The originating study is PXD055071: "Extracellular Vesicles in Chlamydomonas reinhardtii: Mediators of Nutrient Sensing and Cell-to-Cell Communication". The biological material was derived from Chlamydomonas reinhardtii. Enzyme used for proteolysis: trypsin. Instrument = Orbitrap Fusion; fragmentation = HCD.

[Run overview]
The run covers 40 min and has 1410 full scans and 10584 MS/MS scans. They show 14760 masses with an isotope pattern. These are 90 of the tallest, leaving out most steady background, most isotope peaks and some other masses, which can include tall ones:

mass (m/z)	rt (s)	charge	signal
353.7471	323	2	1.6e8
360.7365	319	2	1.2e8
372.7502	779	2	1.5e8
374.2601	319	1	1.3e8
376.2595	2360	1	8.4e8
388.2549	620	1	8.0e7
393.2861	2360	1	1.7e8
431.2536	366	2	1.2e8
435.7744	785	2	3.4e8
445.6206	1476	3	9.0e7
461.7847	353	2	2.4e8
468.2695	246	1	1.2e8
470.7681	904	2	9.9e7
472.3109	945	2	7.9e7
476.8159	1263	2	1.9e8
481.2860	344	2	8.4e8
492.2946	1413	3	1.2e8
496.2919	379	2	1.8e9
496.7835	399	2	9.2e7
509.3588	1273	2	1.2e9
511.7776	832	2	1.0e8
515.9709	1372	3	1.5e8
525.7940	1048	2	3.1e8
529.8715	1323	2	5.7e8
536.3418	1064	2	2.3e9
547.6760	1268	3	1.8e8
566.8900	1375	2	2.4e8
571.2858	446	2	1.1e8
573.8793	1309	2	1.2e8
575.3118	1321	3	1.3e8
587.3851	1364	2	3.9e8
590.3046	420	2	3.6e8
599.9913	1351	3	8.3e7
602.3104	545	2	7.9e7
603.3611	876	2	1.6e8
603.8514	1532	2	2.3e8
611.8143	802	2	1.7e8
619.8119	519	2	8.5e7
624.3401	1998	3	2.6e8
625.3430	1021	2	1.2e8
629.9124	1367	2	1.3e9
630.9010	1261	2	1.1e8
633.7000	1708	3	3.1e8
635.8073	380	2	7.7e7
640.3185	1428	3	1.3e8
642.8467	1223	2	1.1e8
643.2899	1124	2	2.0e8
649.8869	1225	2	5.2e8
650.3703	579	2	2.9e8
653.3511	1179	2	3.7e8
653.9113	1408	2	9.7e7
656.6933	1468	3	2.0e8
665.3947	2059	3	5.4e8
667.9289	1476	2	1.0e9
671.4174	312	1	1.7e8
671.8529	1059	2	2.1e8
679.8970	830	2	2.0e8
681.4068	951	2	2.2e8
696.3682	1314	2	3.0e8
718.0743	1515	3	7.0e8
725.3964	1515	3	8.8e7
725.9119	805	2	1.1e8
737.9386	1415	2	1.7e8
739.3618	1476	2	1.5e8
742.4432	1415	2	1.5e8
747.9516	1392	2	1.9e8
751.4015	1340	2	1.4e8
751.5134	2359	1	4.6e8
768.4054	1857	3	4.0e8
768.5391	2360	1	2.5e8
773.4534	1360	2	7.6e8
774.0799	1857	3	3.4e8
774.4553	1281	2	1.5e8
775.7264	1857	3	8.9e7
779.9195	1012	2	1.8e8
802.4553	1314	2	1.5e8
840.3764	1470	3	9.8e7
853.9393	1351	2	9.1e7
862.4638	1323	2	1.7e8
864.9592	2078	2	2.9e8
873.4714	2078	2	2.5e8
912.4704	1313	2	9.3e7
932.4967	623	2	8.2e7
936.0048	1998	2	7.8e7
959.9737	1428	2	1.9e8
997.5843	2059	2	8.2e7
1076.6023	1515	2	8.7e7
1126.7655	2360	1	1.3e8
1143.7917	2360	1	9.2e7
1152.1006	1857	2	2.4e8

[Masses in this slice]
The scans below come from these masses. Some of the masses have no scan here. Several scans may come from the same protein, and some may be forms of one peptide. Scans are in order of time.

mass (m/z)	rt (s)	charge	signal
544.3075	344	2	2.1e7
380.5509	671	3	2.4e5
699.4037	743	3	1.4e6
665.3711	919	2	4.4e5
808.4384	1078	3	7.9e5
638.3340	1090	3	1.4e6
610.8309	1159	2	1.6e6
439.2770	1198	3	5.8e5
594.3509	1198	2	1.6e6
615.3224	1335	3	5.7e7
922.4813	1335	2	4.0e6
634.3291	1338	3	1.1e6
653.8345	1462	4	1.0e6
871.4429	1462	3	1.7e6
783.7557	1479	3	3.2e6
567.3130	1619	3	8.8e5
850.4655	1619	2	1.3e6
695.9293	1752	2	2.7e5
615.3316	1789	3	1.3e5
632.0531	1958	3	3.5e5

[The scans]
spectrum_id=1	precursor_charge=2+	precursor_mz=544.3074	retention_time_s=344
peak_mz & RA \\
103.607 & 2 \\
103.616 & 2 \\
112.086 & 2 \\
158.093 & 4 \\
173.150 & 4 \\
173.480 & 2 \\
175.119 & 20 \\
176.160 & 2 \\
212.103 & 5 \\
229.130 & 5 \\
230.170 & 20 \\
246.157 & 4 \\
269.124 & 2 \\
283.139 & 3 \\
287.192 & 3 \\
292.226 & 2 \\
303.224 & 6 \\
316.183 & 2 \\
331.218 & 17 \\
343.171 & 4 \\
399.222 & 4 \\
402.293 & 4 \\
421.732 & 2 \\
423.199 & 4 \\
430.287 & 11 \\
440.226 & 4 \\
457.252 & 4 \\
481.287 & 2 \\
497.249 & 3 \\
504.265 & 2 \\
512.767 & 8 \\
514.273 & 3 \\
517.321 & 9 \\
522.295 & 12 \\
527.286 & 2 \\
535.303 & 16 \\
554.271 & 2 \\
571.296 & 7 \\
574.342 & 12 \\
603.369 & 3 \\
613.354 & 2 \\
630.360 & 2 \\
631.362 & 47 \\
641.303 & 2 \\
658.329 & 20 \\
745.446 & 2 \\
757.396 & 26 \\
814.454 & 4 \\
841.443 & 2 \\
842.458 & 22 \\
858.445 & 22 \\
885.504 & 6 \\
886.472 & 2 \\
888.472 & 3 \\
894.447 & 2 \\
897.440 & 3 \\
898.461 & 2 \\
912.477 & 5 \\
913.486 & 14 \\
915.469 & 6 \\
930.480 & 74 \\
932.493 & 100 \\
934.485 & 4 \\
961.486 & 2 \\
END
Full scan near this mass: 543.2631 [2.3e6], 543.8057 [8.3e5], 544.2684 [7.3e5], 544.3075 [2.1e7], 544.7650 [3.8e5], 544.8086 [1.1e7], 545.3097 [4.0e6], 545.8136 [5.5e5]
Peptide matches:
1) [TMT6plex]-TVSGGPNAR [almost certain, 99%]
Source protein: Calcium-transporting ATPase (CHLRE_12g505350v5, A0A2K3D2Z5)
Peak assignments: 112.086 is immonium R-NH3; 158.093 is y1-NH3; 175.119 is y1; 212.103 is int. PN; 229.130 is y4++; 230.170 is intact tag; 246.157 is y2; 269.124 is int. GPN; 283.139 is int. PNA; 303.224 is a1; 331.218 is b1; 343.171 is y3-NH3; 402.293 is a2; 430.287 is b2; 440.226 is y4-NH3; 457.252 is y4; 497.249 is y5-NH3; 514.273 is y5; 517.321 is b3; 535.303 is precursor-H2O++; 554.271 is y6-NH3; 571.296 is y6; 574.342 is b4; 603.369 is a5; 613.354 is b5-H2O; 631.362 is b5; 641.303 is y7-NH3; 658.329 is y7; 757.396 is y8; 842.458 is b7; 885.504 is a8; 913.486 is b8

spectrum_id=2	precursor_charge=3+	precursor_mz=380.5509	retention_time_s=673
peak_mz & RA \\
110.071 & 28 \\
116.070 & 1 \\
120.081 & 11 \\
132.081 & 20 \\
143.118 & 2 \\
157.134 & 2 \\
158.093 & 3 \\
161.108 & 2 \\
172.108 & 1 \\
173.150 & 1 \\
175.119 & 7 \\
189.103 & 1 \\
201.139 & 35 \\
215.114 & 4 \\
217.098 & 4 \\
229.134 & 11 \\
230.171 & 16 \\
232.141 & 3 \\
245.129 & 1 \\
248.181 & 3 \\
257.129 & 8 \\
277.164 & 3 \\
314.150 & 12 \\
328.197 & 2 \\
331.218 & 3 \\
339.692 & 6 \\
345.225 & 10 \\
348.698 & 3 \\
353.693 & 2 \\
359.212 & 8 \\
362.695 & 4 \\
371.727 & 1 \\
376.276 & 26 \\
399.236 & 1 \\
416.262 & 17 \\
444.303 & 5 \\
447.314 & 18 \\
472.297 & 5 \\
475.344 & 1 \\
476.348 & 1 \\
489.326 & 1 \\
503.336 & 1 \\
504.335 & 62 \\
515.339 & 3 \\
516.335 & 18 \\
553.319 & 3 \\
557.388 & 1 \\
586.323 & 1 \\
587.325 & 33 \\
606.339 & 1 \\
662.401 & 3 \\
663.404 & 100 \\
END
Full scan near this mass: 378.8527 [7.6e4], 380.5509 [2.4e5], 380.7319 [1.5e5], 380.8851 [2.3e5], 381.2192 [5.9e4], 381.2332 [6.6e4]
Peptide matches:
1) [TMT6plex]-ELDHALGR [almost certain, 99%]
Source protein: Bystin (CHLRE_01g063267v5, A0A2K3E8G9)
Peak assignments: 110.071 is immonium H; 158.093 is y1-NH3; 175.119 is y1; 215.114 is y2-NH3; 230.171 is intact tag; 232.141 is y2; 277.164 is y5++; 328.197 is y3-NH3; 331.218 is a1; 345.225 is y3; 353.693 is b4-H2O++; 359.212 is b1; 362.695 is b4++; 399.236 is y4-NH3; 416.262 is y4; 444.303 is a2; 472.297 is b2; 553.319 is y5; 587.325 is b3

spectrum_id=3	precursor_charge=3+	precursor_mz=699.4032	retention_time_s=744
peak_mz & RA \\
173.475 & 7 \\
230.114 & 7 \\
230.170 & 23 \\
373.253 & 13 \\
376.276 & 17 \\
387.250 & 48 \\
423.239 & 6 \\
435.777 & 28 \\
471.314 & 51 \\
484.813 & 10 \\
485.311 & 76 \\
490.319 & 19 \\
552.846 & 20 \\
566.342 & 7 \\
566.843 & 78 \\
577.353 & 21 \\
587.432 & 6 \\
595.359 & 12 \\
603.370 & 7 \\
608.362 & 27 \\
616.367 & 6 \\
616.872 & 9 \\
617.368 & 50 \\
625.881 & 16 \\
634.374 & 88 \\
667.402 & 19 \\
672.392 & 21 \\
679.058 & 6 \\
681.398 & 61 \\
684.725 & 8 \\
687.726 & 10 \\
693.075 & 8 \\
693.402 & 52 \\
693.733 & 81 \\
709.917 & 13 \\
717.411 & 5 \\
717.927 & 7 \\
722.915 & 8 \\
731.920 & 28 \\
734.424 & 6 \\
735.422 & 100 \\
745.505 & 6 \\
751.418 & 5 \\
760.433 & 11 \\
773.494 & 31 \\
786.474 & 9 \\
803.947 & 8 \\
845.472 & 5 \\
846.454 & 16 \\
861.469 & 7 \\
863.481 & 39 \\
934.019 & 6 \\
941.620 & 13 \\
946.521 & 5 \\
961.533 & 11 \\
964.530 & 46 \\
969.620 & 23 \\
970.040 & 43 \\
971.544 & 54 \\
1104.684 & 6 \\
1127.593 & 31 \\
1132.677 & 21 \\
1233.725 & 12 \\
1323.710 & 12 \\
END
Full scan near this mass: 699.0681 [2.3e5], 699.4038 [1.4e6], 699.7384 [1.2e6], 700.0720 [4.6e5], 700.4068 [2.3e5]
Peptide matches:
1) [TMT6plex]-K[TMT6plex]GEPVYTQTGSNK[TMT6plex] [almost certain, 99%]
Source protein: EF-Hand domain-containing thioredoxin (CHLREDRAFT_205510, A0ABF7PHG1)
Peak assignments: 230.114 is int. TQ; 230.170 is intact tag; 376.276 is y1; 387.250 is b3++; 423.239 is y6-H2O++; 435.777 is b4++; 485.311 is b5++; 490.319 is y2; 566.843 is b6++; 577.353 is y3; 587.432 is b1; 608.362 is b7-H2O++; 616.367 is y4-H2O; 617.368 is b7++; 634.374 is y4; 672.392 is b8-H2O++; 681.398 is b8++; 693.402 is precursor-H2O+++; 693.733 is precursor-NH3+++; 717.411 is y5-H2O; 722.915 is b9-H2O++; 731.920 is b9++; 735.422 is y5; 745.505 is a3; 760.433 is b10++; 773.494 is b3; 803.947 is b11++; 845.472 is y6-H2O; 846.454 is y6-NH3; 863.481 is y6; 941.620 is a5; 946.521 is y7-H2O; 964.530 is y7; 969.620 is b5; 1104.684 is a6; 1127.593 is y8; 1132.677 is b6; 1233.725 is b7; 1323.710 is y10

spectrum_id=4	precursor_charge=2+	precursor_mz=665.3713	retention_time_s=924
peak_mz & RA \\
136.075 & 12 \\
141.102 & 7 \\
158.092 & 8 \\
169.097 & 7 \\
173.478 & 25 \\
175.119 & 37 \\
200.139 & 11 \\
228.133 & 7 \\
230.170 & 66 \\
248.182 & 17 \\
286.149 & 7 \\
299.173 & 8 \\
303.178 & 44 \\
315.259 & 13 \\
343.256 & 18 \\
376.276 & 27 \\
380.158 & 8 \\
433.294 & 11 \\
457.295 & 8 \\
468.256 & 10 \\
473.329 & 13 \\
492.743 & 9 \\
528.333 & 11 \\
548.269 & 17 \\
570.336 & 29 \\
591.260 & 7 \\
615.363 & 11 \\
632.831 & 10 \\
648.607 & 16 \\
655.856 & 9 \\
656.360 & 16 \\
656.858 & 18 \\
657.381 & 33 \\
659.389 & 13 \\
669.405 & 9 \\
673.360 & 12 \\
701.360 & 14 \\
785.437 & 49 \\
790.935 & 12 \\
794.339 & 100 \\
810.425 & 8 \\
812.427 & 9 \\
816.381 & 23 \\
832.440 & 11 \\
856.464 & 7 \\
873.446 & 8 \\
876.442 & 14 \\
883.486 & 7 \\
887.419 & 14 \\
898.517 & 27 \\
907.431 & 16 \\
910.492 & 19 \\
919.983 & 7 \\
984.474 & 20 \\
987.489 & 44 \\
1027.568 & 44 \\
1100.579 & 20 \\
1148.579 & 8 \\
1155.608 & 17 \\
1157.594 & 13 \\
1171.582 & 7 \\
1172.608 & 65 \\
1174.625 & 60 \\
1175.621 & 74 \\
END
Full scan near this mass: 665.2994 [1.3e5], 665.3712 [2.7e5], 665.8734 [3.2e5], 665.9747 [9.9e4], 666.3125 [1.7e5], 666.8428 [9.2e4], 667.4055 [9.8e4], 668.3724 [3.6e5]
Peptide matches:
1) [TMT6plex]-LNAEQLEQR [almost certain, 99%]
Source protein: Uncharacterized protein (CHLRE_06g252850v5, A0A2K3DM22)
Peak assignments: 158.092 is y1-NH3; 175.119 is y1; 230.170 is intact tag; 286.149 is y2-NH3; 303.178 is y2; 315.259 is a1; 343.256 is b1; 457.295 is b2; 528.333 is b3; 656.360 is precursor-H2O++; 656.858 is precursor-NH3++; 657.381 is b4; 673.360 is y5; 785.437 is b5; 873.446 is y7; 898.517 is b6; 987.489 is y8; 1027.568 is b7; 1155.608 is b8

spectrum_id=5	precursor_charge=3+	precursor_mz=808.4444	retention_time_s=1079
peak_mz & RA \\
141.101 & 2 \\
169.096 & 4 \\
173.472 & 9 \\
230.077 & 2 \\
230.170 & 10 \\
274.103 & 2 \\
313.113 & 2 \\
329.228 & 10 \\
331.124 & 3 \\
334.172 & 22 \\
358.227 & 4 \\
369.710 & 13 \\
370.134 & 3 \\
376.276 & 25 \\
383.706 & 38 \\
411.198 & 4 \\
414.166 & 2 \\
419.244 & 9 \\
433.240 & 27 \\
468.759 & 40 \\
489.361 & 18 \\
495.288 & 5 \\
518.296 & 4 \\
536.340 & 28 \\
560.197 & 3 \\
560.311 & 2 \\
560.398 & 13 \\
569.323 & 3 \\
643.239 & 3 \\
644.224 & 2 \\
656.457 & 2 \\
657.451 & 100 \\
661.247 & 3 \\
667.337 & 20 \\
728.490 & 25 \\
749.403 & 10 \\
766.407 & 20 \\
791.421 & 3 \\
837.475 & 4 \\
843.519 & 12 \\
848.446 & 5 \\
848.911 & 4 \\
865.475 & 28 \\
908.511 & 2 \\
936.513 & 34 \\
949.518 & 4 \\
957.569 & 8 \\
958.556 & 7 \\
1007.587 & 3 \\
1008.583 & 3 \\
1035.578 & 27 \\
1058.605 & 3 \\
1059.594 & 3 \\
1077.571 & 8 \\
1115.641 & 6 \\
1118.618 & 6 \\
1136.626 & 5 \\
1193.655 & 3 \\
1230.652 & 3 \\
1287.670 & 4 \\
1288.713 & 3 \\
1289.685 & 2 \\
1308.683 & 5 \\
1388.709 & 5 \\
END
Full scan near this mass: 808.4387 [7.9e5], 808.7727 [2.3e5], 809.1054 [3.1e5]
Peptide matches:
1) [TMT6plex]-QHGDVVAVTGDGTNDAPALK[TMT6plex] [highly likely, 90%]
Source protein: Calcium-transporting ATPase (CHLRE_12g505350v5, A0A2K3D2Z5)
Peak assignments: 141.101 is int. AP-CO; 169.096 is int. AP; 230.077 is int. ND; 230.170 is intact tag; 274.103 is int. TGD; 313.113 is int. TND-H2O; 329.228 is y4++; 331.124 is int. TND; 334.172 is b4++; 358.227 is b1; 376.276 is y1; 383.706 is b5++; 433.240 is b6++; 468.759 is b7++; 489.361 is y2; 495.288 is b2; 518.296 is b8++; 560.311 is b9-NH3++; 560.398 is y3; 657.451 is y4; 667.337 is b4; 728.490 is y5; 766.407 is b5; 837.475 is a6; 843.519 is y6; 848.446 is b6-NH3; 865.475 is b6; 908.511 is a7; 936.513 is b7; 957.569 is y7; 1007.587 is a8; 1008.583 is a8 iso1; 1035.578 is b8; 1058.605 is y8; 1115.641 is y9; 1118.618 is b9-H2O; 1136.626 is b9; 1193.655 is b10; 1230.652 is y10; 1287.670 is y11; 1308.683 is b11; 1388.709 is y12

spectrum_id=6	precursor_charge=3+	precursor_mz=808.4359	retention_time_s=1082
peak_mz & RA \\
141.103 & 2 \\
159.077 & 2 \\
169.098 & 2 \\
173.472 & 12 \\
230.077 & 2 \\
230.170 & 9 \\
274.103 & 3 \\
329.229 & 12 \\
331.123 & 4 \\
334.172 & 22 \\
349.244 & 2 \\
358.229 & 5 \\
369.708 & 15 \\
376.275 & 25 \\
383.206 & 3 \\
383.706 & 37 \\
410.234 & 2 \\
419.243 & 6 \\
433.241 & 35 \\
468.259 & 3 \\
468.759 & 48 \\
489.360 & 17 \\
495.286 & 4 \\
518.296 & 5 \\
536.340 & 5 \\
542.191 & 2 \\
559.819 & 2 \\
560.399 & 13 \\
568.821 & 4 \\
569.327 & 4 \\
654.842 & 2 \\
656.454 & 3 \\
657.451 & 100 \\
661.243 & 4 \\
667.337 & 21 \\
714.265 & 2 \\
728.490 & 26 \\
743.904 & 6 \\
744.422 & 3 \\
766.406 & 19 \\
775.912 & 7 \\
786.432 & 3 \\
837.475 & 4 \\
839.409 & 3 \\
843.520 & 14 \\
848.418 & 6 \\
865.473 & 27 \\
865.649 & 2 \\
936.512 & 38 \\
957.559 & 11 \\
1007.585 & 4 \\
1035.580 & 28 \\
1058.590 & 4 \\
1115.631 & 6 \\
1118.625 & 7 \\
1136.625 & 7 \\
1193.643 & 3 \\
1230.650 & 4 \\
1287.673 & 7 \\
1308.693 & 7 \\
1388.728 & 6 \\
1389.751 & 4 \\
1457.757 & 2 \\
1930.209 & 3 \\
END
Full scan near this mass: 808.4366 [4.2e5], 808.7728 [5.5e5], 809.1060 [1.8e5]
The same precursor as scan 5 and at about the same time. Shared peaks include that scan's y4++, y5, y6, y7, y9, y10, y11 and y12.
Peptide matches:
1) [TMT6plex]-QHGDVVAVTGDGTNDAPALK[TMT6plex] [almost certain, 99%]
Source protein: Calcium-transporting ATPase (CHLRE_12g505350v5, A0A2K3D2Z5)
Peak assignments: 141.103 is int. AP-CO; 159.077 is int. TG; 169.098 is int. AP; 230.077 is int. ND; 230.170 is intact tag; 274.103 is int. TGD; 329.229 is y4++; 331.123 is int. TND; 334.172 is b4++; 358.229 is b1; 376.275 is y1; 383.706 is b5++; 433.241 is b6++; 468.759 is b7++; 489.360 is y2; 495.286 is b2; 518.296 is b8++; 559.819 is b9-H2O++; 560.399 is y3; 568.821 is b9++; 569.327 is b9++ iso1; 654.842 is b11++; 657.451 is y4; 667.337 is b4; 728.490 is y5; 766.406 is b5; 837.475 is a6; 839.409 is b15-H2O++; 843.520 is y6; 848.418 is b15++; 865.473 is b6; 936.512 is b7; 957.559 is y7; 1007.585 is a8; 1035.580 is b8; 1115.631 is y9; 1118.625 is b9-H2O; 1136.625 is b9; 1193.643 is b10; 1230.650 is y10; 1287.673 is y11; 1308.693 is b11; 1388.728 is y12

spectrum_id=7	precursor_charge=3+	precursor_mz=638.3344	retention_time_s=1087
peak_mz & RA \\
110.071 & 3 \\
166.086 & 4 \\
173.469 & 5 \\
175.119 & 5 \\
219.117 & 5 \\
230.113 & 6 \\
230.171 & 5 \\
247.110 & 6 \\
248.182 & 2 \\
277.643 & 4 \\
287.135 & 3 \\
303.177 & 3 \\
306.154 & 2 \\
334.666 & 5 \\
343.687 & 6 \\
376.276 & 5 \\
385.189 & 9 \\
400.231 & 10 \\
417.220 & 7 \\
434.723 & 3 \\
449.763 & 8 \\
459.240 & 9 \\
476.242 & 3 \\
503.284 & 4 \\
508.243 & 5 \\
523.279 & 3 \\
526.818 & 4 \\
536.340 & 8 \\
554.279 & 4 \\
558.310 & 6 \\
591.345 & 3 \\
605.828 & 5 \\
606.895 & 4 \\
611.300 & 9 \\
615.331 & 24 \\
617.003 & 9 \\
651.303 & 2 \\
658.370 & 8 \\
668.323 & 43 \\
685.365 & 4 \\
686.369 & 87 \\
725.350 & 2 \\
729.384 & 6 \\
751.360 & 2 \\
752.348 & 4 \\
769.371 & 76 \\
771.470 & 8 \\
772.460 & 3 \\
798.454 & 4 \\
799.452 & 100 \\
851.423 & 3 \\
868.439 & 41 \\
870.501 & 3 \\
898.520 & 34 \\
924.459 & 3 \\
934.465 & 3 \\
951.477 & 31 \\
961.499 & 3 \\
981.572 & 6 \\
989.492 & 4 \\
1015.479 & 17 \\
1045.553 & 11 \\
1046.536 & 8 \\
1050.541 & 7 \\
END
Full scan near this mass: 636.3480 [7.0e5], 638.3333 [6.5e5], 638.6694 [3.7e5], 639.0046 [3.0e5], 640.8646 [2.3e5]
Peptide matches:
1) [TMT6plex]-NDVGALVM[Oxidation]VTGGHNAGR [almost certain, 99%]
Source protein: 40S ribosomal protein S4 (CHLRE_06g308250v5, A8IMP6)
Peak assignments: 110.071 is immonium H; 175.119 is y1; 219.117 is int. VM[Oxidation]-CO; 230.171 is intact tag; 247.110 is int. VM[Oxidation]; 277.643 is y5++; 303.177 is y3; 306.154 is y6++; 334.666 is y7++; 385.189 is y8++; 417.220 is y4; 434.723 is y9++; 459.240 is b2; 476.242 is y10-CH4SO++; 508.243 is y10++; 554.279 is y5; 558.310 is b3; 611.300 is y6; 615.331 is b4; 617.003 is precursor-CH4SO+++; 651.303 is y7-NH3; 658.370 is a5; 668.323 is y7; 686.369 is b5; 751.360 is y8-H2O; 752.348 is y8-NH3; 769.371 is y8; 799.452 is b6; 868.439 is y9; 898.520 is b7; 951.477 is y10-CH4SO; 1015.479 is y10; 1045.553 is b8; 1050.541 is y11-CH4SO

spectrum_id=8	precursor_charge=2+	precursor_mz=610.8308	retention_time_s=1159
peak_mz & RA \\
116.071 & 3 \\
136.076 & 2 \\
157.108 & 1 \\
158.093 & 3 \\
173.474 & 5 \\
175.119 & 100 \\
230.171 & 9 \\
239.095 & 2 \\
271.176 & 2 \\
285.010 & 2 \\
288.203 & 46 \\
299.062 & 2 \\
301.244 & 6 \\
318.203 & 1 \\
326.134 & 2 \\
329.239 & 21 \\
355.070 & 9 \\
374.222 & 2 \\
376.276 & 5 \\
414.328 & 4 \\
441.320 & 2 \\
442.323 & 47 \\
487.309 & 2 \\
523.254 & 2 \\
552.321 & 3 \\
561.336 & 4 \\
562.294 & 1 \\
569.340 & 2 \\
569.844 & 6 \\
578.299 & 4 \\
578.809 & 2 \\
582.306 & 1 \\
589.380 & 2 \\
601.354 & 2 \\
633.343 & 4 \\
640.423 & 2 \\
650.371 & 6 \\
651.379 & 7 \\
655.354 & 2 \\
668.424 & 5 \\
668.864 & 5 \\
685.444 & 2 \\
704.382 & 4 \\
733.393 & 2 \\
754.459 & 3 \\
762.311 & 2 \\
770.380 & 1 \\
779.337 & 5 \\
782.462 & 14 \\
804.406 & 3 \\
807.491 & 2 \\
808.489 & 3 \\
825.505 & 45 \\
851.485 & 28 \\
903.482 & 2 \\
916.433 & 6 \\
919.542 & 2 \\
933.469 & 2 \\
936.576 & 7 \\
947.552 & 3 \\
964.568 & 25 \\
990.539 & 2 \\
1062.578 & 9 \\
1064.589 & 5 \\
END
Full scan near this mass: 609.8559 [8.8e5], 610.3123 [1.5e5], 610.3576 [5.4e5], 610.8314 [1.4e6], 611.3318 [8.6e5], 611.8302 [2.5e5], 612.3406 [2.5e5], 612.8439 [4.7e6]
Peptide matches:
1) [TMT6plex]-VLPENC[Trioxidation]LR [highly likely, 90%]
Source protein: Calcium-transporting ATPase (CHLRE_12g505350v5, A0A2K3D2Z5)
Peak assignments: 157.108 is y1-H2O; 158.093 is y1-NH3; 175.119 is y1; 230.171 is intact tag; 271.176 is y2-NH3; 288.203 is y2; 301.244 is a1; 329.239 is b1; 414.328 is a2; 442.323 is b2; 640.423 is a4; 668.424 is b4; 762.311 is y6-NH3; 779.337 is y6; 782.462 is b5; 916.433 is b6-NH3

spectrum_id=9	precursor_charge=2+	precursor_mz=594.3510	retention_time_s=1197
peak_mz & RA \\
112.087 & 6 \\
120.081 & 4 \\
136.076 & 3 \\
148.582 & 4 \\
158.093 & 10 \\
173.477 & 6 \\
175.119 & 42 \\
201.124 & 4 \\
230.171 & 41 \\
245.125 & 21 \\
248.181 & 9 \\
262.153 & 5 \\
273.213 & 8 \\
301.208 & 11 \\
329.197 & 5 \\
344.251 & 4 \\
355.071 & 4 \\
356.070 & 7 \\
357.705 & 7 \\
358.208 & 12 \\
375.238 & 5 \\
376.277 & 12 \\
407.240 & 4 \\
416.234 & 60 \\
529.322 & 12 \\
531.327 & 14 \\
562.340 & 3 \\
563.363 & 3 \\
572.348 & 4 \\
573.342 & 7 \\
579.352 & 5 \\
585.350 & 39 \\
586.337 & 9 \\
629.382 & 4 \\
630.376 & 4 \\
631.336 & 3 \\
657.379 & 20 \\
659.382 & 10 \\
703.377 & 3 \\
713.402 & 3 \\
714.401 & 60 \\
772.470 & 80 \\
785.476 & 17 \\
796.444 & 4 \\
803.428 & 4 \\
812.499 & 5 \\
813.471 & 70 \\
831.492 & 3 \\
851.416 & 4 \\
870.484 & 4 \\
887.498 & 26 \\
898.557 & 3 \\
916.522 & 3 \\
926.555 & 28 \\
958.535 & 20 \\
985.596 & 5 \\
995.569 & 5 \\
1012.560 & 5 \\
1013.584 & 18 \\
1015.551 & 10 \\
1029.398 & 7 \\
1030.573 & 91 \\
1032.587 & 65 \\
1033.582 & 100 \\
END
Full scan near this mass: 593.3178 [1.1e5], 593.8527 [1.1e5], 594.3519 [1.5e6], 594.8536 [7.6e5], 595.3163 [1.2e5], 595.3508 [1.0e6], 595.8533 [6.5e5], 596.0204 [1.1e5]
Peptide matches:
1) [TMT6plex]-ADLQGVLSR [almost certain, 99%]
Source protein: 5-oxoprolinase (CHLRE_07g325748v5, A0A2K3DJF9)
Peak assignments: 112.087 is immonium R-NH3; 158.093 is y1-NH3; 175.119 is y1; 201.124 is int. LS; 230.171 is intact tag; 245.125 is y2-NH3; 262.153 is y2; 273.213 is a1; 301.208 is b1; 358.208 is y3-NH3; 375.238 is y3; 416.234 is b2; 529.322 is b3; 531.327 is y5; 585.350 is precursor-H2O++; 629.382 is a4; 657.379 is b4; 659.382 is y6; 714.401 is b5; 772.470 is y7; 785.476 is a6; 796.444 is b6-NH3; 813.471 is b6; 887.498 is y8; 898.557 is a7; 926.555 is b7; 985.596 is a8; 995.569 is b8-H2O; 1013.584 is b8

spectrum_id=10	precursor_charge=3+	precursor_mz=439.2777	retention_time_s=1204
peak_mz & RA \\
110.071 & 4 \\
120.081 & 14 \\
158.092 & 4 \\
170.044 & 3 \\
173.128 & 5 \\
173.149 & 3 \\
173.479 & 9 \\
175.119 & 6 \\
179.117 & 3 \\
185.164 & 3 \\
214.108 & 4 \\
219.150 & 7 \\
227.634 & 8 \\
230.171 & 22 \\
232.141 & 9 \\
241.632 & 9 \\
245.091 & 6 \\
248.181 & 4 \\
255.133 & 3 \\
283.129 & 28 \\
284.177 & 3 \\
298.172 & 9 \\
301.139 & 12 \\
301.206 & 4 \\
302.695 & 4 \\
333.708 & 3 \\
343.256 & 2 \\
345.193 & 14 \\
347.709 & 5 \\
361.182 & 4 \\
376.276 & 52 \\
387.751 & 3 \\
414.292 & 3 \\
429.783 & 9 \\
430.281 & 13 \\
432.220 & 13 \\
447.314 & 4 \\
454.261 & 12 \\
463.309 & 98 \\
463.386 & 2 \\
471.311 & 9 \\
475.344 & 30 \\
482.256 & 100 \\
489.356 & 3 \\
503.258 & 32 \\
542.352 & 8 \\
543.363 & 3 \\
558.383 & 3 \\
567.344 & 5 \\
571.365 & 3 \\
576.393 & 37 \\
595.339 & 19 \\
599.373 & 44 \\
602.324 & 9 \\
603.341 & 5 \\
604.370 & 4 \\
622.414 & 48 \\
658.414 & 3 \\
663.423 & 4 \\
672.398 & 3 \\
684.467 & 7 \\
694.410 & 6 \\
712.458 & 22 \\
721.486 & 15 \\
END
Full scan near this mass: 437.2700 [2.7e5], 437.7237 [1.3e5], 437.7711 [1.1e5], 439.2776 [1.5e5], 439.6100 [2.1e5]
Peptide matches:
1) [TMT6plex]-DHIVFVK[TMT6plex] [almost certain, 99%]
Source protein: EF-Hand domain-containing thioredoxin (CHLREDRAFT_205510, A0ABF7PHG1)
Peak assignments: 110.071 is immonium H; 120.081 is immonium F; 230.171 is intact tag; 241.632 is b2++; 298.172 is b3++; 345.193 is b1; 347.709 is b4++; 376.276 is y1; 454.261 is a2; 475.344 is y2; 482.256 is b2; 567.344 is a3; 595.339 is b3; 622.414 is y3; 658.414 is precursor++; 694.410 is b4; 721.486 is y4

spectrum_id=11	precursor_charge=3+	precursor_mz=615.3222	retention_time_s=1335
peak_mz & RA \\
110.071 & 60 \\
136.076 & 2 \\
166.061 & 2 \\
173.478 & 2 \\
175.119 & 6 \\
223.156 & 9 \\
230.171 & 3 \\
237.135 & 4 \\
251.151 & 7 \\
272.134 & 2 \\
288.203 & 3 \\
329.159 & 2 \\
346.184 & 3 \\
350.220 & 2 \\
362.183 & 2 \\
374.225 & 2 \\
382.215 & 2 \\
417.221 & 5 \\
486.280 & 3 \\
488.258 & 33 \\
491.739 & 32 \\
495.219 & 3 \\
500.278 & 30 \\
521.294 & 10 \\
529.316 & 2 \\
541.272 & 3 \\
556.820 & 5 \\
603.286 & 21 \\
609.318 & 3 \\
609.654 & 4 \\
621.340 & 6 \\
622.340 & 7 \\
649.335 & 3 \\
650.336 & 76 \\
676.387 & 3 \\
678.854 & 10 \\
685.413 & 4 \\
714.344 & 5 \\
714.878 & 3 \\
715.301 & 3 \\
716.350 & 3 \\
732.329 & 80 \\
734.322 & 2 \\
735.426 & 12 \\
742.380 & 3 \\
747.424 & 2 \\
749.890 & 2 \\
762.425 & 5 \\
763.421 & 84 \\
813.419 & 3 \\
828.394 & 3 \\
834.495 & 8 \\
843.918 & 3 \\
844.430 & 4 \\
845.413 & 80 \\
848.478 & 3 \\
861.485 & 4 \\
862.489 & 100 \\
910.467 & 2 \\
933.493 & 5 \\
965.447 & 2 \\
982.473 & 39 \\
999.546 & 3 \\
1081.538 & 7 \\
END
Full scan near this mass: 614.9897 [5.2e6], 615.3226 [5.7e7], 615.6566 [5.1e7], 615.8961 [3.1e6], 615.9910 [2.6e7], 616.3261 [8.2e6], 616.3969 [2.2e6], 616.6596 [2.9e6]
Peptide matches:
1) [TMT6plex]-GSFEIVHIEDAAGNR [almost certain, 99%]
Source protein: 40S ribosomal protein S4 (CHLRE_06g308250v5, A8IMP6)
Peak assignments: 110.071 is immonium H; 175.119 is y1; 223.156 is int. HI-CO; 230.171 is intact tag; 237.135 is int. VH; 251.151 is int. HI; 272.134 is y2-NH3; 329.159 is y3-NH3; 346.184 is y3; 350.220 is int. IVH; 374.225 is b2; 417.221 is y4; 488.258 is y5; 491.739 is y9++; 495.219 is int. HIED; 500.278 is b7++; 521.294 is b3; 541.272 is y10++; 556.820 is b8++; 603.286 is y6; 609.318 is precursor-H2O+++; 609.654 is precursor-H2O+++ iso1; 621.340 is b9++; 622.340 is a4; 650.336 is b4; 678.854 is b10++; 715.301 is y7-NH3; 732.329 is y7; 735.426 is a5; 749.890 is b12++; 763.421 is b5; 828.394 is y8-NH3; 834.495 is a6; 845.413 is y8; 862.489 is b6; 965.447 is y9-NH3; 982.473 is y9; 999.546 is b7; 1081.538 is y10

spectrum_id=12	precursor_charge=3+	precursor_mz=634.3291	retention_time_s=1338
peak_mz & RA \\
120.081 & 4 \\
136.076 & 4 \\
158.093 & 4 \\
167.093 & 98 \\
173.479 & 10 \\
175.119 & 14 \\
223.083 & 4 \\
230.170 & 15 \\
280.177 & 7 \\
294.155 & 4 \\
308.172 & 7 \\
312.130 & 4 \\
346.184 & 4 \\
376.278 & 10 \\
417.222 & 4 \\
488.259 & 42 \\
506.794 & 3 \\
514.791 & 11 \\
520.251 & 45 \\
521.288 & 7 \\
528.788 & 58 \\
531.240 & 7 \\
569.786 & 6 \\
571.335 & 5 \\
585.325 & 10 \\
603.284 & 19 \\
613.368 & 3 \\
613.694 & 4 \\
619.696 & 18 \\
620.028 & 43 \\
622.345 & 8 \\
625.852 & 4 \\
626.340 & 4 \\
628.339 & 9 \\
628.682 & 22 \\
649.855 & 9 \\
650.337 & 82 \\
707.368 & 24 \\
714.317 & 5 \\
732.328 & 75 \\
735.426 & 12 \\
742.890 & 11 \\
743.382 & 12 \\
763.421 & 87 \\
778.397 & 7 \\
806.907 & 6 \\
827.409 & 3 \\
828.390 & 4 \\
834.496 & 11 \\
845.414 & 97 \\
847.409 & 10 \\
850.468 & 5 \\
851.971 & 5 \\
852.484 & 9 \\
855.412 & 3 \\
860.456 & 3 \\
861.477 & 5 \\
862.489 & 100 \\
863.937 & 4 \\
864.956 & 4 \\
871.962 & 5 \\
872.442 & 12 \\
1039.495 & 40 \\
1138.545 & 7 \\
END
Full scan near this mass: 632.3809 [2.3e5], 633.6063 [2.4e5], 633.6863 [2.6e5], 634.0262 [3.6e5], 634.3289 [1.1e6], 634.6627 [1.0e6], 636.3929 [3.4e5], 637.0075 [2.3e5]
Against scan 11, this peptide measures about 57.02 Da heavier. Recurring here: scan 11's b6, y1, y3, y4, y5, y6, y7 and y8. Moved by the same mass, divided by the ion's charge: scan 11's b7++ to 528.788, b8++ to 585.325, b9++ to 649.855, b10++ to 707.368, b12++ to 778.397.
Peptide matches:
1) [TMT6plex]-GSFEIVH[Carbamidomethyl]IEDAAGNR [highly likely, 90%]
Source protein: 40S ribosomal protein S4 (CHLRE_06g308250v5, A8IMP6)
Peak assignments: 120.081 is immonium F; 158.093 is y1-NH3; 175.119 is y1; 230.170 is intact tag; 280.177 is int. H[Carbamidomethyl]I-CO; 294.155 is int. VH[Carbamidomethyl]; 308.172 is int. H[Carbamidomethyl]I; 346.184 is y3; 417.222 is y4; 488.259 is y5; 520.251 is y9++; 521.288 is b3; 528.788 is b7++; 569.786 is y10++; 585.325 is b8++; 603.284 is y6; 622.345 is a4; 649.855 is b9++; 650.337 is b4; 707.368 is b10++; 714.317 is y7-H2O; 732.328 is y7; 735.426 is a5; 742.890 is b11++; 763.421 is b5; 778.397 is b12++; 806.907 is b13++; 827.409 is y8-H2O; 828.390 is y8-NH3; 834.496 is a6; 845.414 is y8; 862.489 is b6; 863.937 is b14++; 1039.495 is y9

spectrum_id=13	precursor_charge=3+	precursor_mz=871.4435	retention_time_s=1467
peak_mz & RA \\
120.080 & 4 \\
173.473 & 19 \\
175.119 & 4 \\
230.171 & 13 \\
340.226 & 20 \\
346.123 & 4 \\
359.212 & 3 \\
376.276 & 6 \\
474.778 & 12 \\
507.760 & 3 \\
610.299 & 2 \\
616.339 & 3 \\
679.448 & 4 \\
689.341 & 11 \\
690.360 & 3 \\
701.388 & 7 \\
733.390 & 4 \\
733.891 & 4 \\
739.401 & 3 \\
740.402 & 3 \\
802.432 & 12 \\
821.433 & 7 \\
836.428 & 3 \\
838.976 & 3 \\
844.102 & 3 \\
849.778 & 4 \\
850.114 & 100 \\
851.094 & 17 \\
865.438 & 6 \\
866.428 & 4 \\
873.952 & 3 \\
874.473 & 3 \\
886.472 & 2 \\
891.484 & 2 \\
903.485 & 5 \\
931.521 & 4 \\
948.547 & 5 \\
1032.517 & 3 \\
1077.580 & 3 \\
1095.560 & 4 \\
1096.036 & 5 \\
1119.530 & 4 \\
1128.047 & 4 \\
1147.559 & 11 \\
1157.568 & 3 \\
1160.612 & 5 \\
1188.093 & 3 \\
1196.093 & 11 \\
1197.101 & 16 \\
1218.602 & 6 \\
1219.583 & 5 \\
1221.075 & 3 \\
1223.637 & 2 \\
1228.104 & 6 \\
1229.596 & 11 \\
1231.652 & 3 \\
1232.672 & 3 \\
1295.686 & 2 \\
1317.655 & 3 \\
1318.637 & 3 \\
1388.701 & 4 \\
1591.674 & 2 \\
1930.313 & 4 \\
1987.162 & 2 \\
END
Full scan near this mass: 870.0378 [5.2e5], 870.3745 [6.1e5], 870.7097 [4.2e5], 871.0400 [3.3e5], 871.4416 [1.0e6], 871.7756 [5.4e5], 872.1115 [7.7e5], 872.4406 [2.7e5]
Peptide matches:
1) [TMT6plex]-EC[Carbamidomethyl]GILTEDAVAM[Oxidation]EGPDFRK[TMT6plex] [almost certain, 99%]
Source protein: Calcium-transporting ATPase (CHLRE_12g505350v5, A0A2K3D2Z5)
Peak assignments: 120.080 is immonium F; 230.171 is intact tag; 340.226 is y3++; 346.123 is int. TED; 359.212 is b1; 376.276 is y1; 474.778 is y6++; 679.448 is y3; 689.341 is b4; 701.388 is y11-CH4SO++; 733.390 is y11++; 733.891 is y11++ iso1; 802.432 is b5; 850.114 is precursor-CH4SO+++; 865.438 is precursor-H2O+++; 903.485 is b6; 931.521 is y6-NH3; 948.547 is y6; 1032.517 is b7; 1077.580 is y7; 1147.559 is b8; 1218.602 is b9; 1295.686 is y9; 1317.655 is b10; 1388.701 is b11

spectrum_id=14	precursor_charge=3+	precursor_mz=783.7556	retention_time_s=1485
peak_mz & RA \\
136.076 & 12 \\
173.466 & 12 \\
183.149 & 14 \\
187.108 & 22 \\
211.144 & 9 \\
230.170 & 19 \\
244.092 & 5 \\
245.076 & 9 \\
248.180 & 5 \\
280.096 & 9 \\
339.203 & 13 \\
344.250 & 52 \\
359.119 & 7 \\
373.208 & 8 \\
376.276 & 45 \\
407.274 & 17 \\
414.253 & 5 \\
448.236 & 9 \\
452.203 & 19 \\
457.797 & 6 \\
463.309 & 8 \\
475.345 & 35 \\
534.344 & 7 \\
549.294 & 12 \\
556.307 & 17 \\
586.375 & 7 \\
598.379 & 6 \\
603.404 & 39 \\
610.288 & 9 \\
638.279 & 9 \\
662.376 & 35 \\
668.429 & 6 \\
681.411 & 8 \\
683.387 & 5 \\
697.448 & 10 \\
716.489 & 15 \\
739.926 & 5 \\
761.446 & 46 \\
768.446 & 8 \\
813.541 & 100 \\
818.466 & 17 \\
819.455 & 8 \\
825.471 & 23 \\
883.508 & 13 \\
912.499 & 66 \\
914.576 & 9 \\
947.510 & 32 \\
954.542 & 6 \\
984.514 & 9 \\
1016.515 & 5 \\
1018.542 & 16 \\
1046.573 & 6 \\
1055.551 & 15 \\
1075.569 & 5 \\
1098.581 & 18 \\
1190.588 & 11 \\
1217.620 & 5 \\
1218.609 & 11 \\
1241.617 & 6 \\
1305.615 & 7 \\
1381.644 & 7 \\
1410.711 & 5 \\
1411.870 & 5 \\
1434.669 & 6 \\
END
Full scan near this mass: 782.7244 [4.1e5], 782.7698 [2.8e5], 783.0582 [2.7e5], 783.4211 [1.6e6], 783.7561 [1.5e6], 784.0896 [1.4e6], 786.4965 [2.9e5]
Peptide matches:
1) [TMT6plex]-TM[Oxidation]ALVGEAGDDETPLQVK[TMT6plex] as its M+1 isotope [almost certain, 99%]
Source protein: Calcium-transporting ATPase (CHLRE_12g505350v5, A0A2K3D2Z5)
Peak assignments: 183.149 is int. PL-CO; 211.144 is int. PL; 230.170 is intact tag; 244.092 is int. AGD; 245.076 is int. DE; 339.203 is int. PLQ; 359.119 is int. AGDD; 376.276 is y1; 407.274 is y5++; 414.253 is b2-CH4SO; 457.797 is y6++; 475.345 is y2; 549.294 is b3; 586.375 is y3-NH3; 598.379 is b4-CH4SO; 603.404 is y3; 662.376 is b4; 697.448 is b5-CH4SO; 716.489 is y4; 761.446 is b5; 813.541 is y5; 818.466 is b6; 883.508 is b7-CH4SO; 947.510 is b7; 954.542 is b8-CH4SO; 1018.542 is b8; 1075.569 is b9; 1190.588 is b10; 1241.617 is b11-CH4SO; 1305.615 is b11; 1434.669 is b12

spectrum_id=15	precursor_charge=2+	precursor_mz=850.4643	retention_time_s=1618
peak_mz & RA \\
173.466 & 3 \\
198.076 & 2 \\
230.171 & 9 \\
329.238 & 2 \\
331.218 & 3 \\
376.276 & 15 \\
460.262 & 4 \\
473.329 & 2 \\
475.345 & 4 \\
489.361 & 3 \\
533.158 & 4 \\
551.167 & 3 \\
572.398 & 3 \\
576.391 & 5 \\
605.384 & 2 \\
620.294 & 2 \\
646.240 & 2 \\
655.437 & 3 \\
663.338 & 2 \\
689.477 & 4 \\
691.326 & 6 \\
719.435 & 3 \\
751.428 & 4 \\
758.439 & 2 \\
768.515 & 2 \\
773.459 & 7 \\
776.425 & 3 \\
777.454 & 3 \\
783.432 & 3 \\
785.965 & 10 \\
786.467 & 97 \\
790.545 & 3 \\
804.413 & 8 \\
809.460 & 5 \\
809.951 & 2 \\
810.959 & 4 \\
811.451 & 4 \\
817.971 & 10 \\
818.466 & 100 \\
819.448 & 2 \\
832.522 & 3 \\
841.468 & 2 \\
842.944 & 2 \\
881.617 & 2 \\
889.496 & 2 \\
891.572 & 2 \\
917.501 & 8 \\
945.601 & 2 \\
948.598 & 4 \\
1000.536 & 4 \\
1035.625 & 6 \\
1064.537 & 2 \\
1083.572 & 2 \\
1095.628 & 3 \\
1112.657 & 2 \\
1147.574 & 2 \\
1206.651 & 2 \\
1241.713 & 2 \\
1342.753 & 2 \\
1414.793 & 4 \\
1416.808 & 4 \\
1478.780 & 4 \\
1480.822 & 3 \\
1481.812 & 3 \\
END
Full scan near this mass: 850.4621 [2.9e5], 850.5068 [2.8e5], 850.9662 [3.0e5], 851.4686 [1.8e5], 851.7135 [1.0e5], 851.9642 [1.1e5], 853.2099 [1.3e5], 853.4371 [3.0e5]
Peptide matches:
1) [TMT6plex]-TEC[Carbamidomethyl]ALLM[Oxidation]M[Oxidation]IK[TMT6plex] [highly likely, 90%]
Source protein: Calcium-transporting ATPase (CHLRE_12g505350v5, A0A2K3D2Z5)
Peak assignments: 230.171 is intact tag; 331.218 is b1; 376.276 is y1; 460.262 is b2; 489.361 is y2; 572.398 is y3-CH4SO; 620.294 is b3; 663.338 is a4; 691.326 is b4; 719.435 is y4-CH4SO; 783.432 is y4; 804.413 is b5; 818.466 is precursor-CH4SO++; 832.522 is y5-CH4SO; 841.468 is precursor-H2O++; 917.501 is b6; 945.601 is y6-CH4SO; 1000.536 is b7-CH4SO; 1064.537 is b7; 1147.574 is b8-CH4SO

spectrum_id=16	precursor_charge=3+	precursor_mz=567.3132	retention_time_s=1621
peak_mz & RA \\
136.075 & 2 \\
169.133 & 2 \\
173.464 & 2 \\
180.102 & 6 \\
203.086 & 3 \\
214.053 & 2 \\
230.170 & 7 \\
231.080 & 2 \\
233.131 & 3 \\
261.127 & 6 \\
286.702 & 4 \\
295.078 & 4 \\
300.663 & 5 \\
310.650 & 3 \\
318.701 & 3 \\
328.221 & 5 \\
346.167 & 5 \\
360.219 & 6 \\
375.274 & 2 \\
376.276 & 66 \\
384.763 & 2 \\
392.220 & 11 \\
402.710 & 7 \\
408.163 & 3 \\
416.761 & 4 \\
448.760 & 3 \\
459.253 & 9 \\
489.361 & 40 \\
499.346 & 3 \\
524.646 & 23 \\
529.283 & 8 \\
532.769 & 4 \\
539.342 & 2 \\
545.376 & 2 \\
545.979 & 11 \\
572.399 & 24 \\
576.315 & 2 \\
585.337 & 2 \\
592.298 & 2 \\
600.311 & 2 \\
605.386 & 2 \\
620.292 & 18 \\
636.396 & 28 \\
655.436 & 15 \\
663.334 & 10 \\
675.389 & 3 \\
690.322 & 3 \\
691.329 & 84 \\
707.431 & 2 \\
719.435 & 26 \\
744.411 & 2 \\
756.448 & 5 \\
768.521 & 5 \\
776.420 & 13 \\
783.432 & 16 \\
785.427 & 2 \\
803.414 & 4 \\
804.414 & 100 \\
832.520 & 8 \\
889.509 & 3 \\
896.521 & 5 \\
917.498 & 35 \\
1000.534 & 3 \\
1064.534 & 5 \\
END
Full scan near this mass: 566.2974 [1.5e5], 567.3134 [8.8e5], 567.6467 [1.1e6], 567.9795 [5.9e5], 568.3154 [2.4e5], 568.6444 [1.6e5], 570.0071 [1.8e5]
Same neutral mass as scan 15, in a different charge state and at about the same time. Shared peaks include scan 15's b3, b4, b5, b6, b7, y1, y2 and y4.
Peptide matches:
1) [TMT6plex]-TEC[Carbamidomethyl]ALLM[Oxidation]M[Oxidation]IK[TMT6plex] [almost certain, 99%]
Source protein: Calcium-transporting ATPase (CHLRE_12g505350v5, A0A2K3D2Z5)
Peak assignments: 230.170 is intact tag; 233.131 is int. LM[Oxidation]-CO; 261.127 is int. LM[Oxidation]; 286.702 is y3-CH4SO++; 295.078 is int. M[Oxidation]M[Oxidation]; 318.701 is y3++; 360.219 is y4-CH4SO++; 376.276 is y1; 392.220 is y4++; 408.163 is int. LM[Oxidation]M[Oxidation]; 416.761 is y5-CH4SO++; 448.760 is y5++; 489.361 is y2; 545.979 is precursor-CH4SO+++; 572.399 is y3-CH4SO; 592.298 is a3; 620.292 is b3; 636.396 is y3; 663.334 is a4; 691.329 is b4; 719.435 is y4-CH4SO; 776.420 is a5; 783.432 is y4; 804.414 is b5; 832.520 is y5-CH4SO; 889.509 is a6; 896.521 is y5; 917.498 is b6; 1000.534 is b7-CH4SO; 1064.534 is b7

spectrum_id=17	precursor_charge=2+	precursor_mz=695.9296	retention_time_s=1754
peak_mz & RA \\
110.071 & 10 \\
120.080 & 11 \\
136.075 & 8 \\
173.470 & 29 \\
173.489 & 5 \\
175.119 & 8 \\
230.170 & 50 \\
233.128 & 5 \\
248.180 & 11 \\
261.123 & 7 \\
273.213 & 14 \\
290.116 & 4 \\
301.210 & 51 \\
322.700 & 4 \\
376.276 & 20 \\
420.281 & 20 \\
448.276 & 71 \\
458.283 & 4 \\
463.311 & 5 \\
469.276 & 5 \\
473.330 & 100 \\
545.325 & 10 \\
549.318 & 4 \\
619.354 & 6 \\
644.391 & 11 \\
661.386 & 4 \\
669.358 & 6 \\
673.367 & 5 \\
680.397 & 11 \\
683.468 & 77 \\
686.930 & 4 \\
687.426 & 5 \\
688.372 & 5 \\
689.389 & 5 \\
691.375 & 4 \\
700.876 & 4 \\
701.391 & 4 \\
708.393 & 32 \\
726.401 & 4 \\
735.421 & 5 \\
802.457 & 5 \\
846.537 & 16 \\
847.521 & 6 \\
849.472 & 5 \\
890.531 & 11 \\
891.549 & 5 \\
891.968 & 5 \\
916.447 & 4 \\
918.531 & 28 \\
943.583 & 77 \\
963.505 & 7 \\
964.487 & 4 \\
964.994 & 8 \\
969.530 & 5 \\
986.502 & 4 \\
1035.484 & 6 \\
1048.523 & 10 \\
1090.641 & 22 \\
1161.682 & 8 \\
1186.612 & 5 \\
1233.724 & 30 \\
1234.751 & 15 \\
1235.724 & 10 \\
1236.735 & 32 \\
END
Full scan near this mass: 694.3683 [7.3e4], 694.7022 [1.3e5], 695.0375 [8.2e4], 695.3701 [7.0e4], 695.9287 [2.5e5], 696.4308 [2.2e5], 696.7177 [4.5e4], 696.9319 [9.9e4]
Peptide matches:
1) [TMT6plex]-AFPYPLPK[TMT6plex] [almost certain, 99%]
Source protein: Uncharacterized protein (CHLRE_10g452450v5, A0A2K3DB95)
Peak assignments: 120.080 is immonium F; 136.075 is immonium Y; 230.170 is intact tag; 233.128 is int. PY-CO; 261.123 is int. PY; 273.213 is a1; 301.210 is b1; 376.276 is y1; 420.281 is a2; 448.276 is b2; 473.330 is y2; 545.325 is b3; 680.397 is a4; 683.468 is y4; 686.930 is precursor-H2O++; 708.393 is b4; 846.537 is y5; 890.531 is a6; 918.531 is b6; 943.583 is y6; 1090.641 is y7

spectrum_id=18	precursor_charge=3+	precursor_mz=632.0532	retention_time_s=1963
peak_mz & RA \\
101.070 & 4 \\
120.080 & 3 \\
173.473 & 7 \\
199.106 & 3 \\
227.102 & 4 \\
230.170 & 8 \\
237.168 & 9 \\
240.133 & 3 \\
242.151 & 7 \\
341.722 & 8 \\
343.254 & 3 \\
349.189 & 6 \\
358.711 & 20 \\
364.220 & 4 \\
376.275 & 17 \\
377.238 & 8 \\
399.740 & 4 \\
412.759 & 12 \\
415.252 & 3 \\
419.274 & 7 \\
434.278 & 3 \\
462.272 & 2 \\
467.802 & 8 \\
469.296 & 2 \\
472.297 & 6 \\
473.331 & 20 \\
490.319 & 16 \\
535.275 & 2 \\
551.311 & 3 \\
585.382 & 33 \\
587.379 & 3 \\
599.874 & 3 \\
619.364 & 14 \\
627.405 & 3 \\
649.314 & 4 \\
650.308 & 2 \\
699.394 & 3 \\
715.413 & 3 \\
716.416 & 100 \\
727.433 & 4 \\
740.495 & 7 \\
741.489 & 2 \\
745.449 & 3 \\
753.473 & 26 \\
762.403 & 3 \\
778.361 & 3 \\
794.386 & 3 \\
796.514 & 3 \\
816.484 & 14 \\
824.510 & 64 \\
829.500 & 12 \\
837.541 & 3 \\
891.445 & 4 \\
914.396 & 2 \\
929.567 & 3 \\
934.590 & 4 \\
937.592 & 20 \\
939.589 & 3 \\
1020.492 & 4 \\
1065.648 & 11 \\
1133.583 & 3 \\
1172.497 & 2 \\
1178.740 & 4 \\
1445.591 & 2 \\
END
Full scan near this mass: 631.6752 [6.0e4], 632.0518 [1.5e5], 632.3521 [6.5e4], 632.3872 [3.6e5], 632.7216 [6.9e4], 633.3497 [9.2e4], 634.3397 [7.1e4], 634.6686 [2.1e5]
Peptide matches:
1) [TMT6plex]-ELLPAALQLPENK[TMT6plex] [almost certain, 98%]
Source protein: Uncharacterized protein (CHLRE_10g452450v5, A0A2K3DB95)
Peak assignments: 101.070 is immonium Q; 199.106 is int. PE-CO; 227.102 is int. PE; 230.170 is intact tag; 240.133 is int. PAA; 242.151 is int. LQ; 358.711 is y4++; 376.275 is y1; 415.252 is y5++; 472.297 is b2; 490.319 is y2; 585.382 is b3; 619.364 is y3; 699.394 is y4-NH3; 716.416 is y4; 753.473 is b5; 796.514 is a6; 824.510 is b6; 829.500 is y5; 937.592 is b7; 1065.648 is b8; 1178.740 is b9

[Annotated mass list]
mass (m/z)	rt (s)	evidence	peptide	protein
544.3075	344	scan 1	[TMT6plex]-TVSGGPNAR	Calcium-transporting ATPase (A0A2K3D2Z5)
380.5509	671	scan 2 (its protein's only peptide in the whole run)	[TMT6plex]-ELDHALGR	Bystin (A0A2K3E8G9) (rests on one peptide)
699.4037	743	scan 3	[TMT6plex]-K[TMT6plex]GEPVYTQTGSNK[TMT6plex]	EF-Hand domain-containing thioredoxin (A0ABF7PHG1)
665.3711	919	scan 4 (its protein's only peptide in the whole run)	[TMT6plex]-LNAEQLEQR	Uncharacterized protein (A0A2K3DM22) (rests on one peptide)
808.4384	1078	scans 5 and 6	[TMT6plex]-QHGDVVAVTGDGTNDAPALK[TMT6plex]	Calcium-transporting ATPase (A0A2K3D2Z5)
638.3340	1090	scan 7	[TMT6plex]-NDVGALVM[Oxidation]VTGGHNAGR	40S ribosomal protein S4 (A8IMP6)
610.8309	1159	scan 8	[TMT6plex]-VLPENC[Trioxidation]LR	Calcium-transporting ATPase (A0A2K3D2Z5)
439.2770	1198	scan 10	[TMT6plex]-DHIVFVK[TMT6plex]	EF-Hand domain-containing thioredoxin (A0ABF7PHG1)
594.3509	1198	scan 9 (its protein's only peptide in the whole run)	[TMT6plex]-ADLQGVLSR	5-oxoprolinase (A0A2K3DJF9) (rests on one peptide)
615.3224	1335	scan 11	[TMT6plex]-GSFEIVHIEDAAGNR	40S ribosomal protein S4 (A8IMP6)
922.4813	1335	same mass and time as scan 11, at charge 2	[TMT6plex]-GSFEIVHIEDAAGNR	40S ribosomal protein S4 (A8IMP6)
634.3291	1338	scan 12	[TMT6plex]-GSFEIVH[Carbamidomethyl]IEDAAGNR	40S ribosomal protein S4 (A8IMP6)
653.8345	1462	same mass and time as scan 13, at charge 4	[TMT6plex]-EC[Carbamidomethyl]GILTEDAVAM[Oxidation]EGPDFRK[TMT6plex]	Calcium-transporting ATPase (A0A2K3D2Z5)
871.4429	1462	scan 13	[TMT6plex]-EC[Carbamidomethyl]GILTEDAVAM[Oxidation]EGPDFRK[TMT6plex]	Calcium-transporting ATPase (A0A2K3D2Z5)
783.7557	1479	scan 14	[TMT6plex]-TM[Oxidation]ALVGEAGDDETPLQVK[TMT6plex] as its M+1 isotope	Calcium-transporting ATPase (A0A2K3D2Z5)
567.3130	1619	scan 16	[TMT6plex]-TEC[Carbamidomethyl]ALLM[Oxidation]M[Oxidation]IK[TMT6plex]	Calcium-transporting ATPase (A0A2K3D2Z5)
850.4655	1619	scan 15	[TMT6plex]-TEC[Carbamidomethyl]ALLM[Oxidation]M[Oxidation]IK[TMT6plex]	Calcium-transporting ATPase (A0A2K3D2Z5)
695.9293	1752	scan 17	[TMT6plex]-AFPYPLPK[TMT6plex]	Uncharacterized protein (A0A2K3DB95)
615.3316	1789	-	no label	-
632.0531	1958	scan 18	[TMT6plex]-ELLPAALQLPENK[TMT6plex]	Uncharacterized protein (A0A2K3DB95)

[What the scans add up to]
- Scans 1, 5, 6, 8, 13, 14, 15 and 16: 6 peptides of Calcium-transporting ATPase (CHLRE_12g505350v5, A0A2K3D2Z5). These scans cover residues 259-276, 444-453, 619-637, 670-689, 1062-1069 and 1103-1111 of its 1127 residues.
- Scans 3 and 10: 2 peptides of EF-Hand domain-containing thioredoxin (CHLREDRAFT_205510, A0ABF7PHG1). These scans cover residues 241-247 and 277-289 of its 358 residues.
- Scans 7, 11 and 12: 2 peptides of 40S ribosomal protein S4 (CHLRE_06g308250v5, A8IMP6). These scans cover residues 175-191 and 203-217 of its 261 residues.
- Scans 17 and 18: 2 peptides of Uncharacterized protein (CHLRE_10g452450v5, A0A2K3DB95). These scans cover residues 60-67 and 913-925 of its 1046 residues.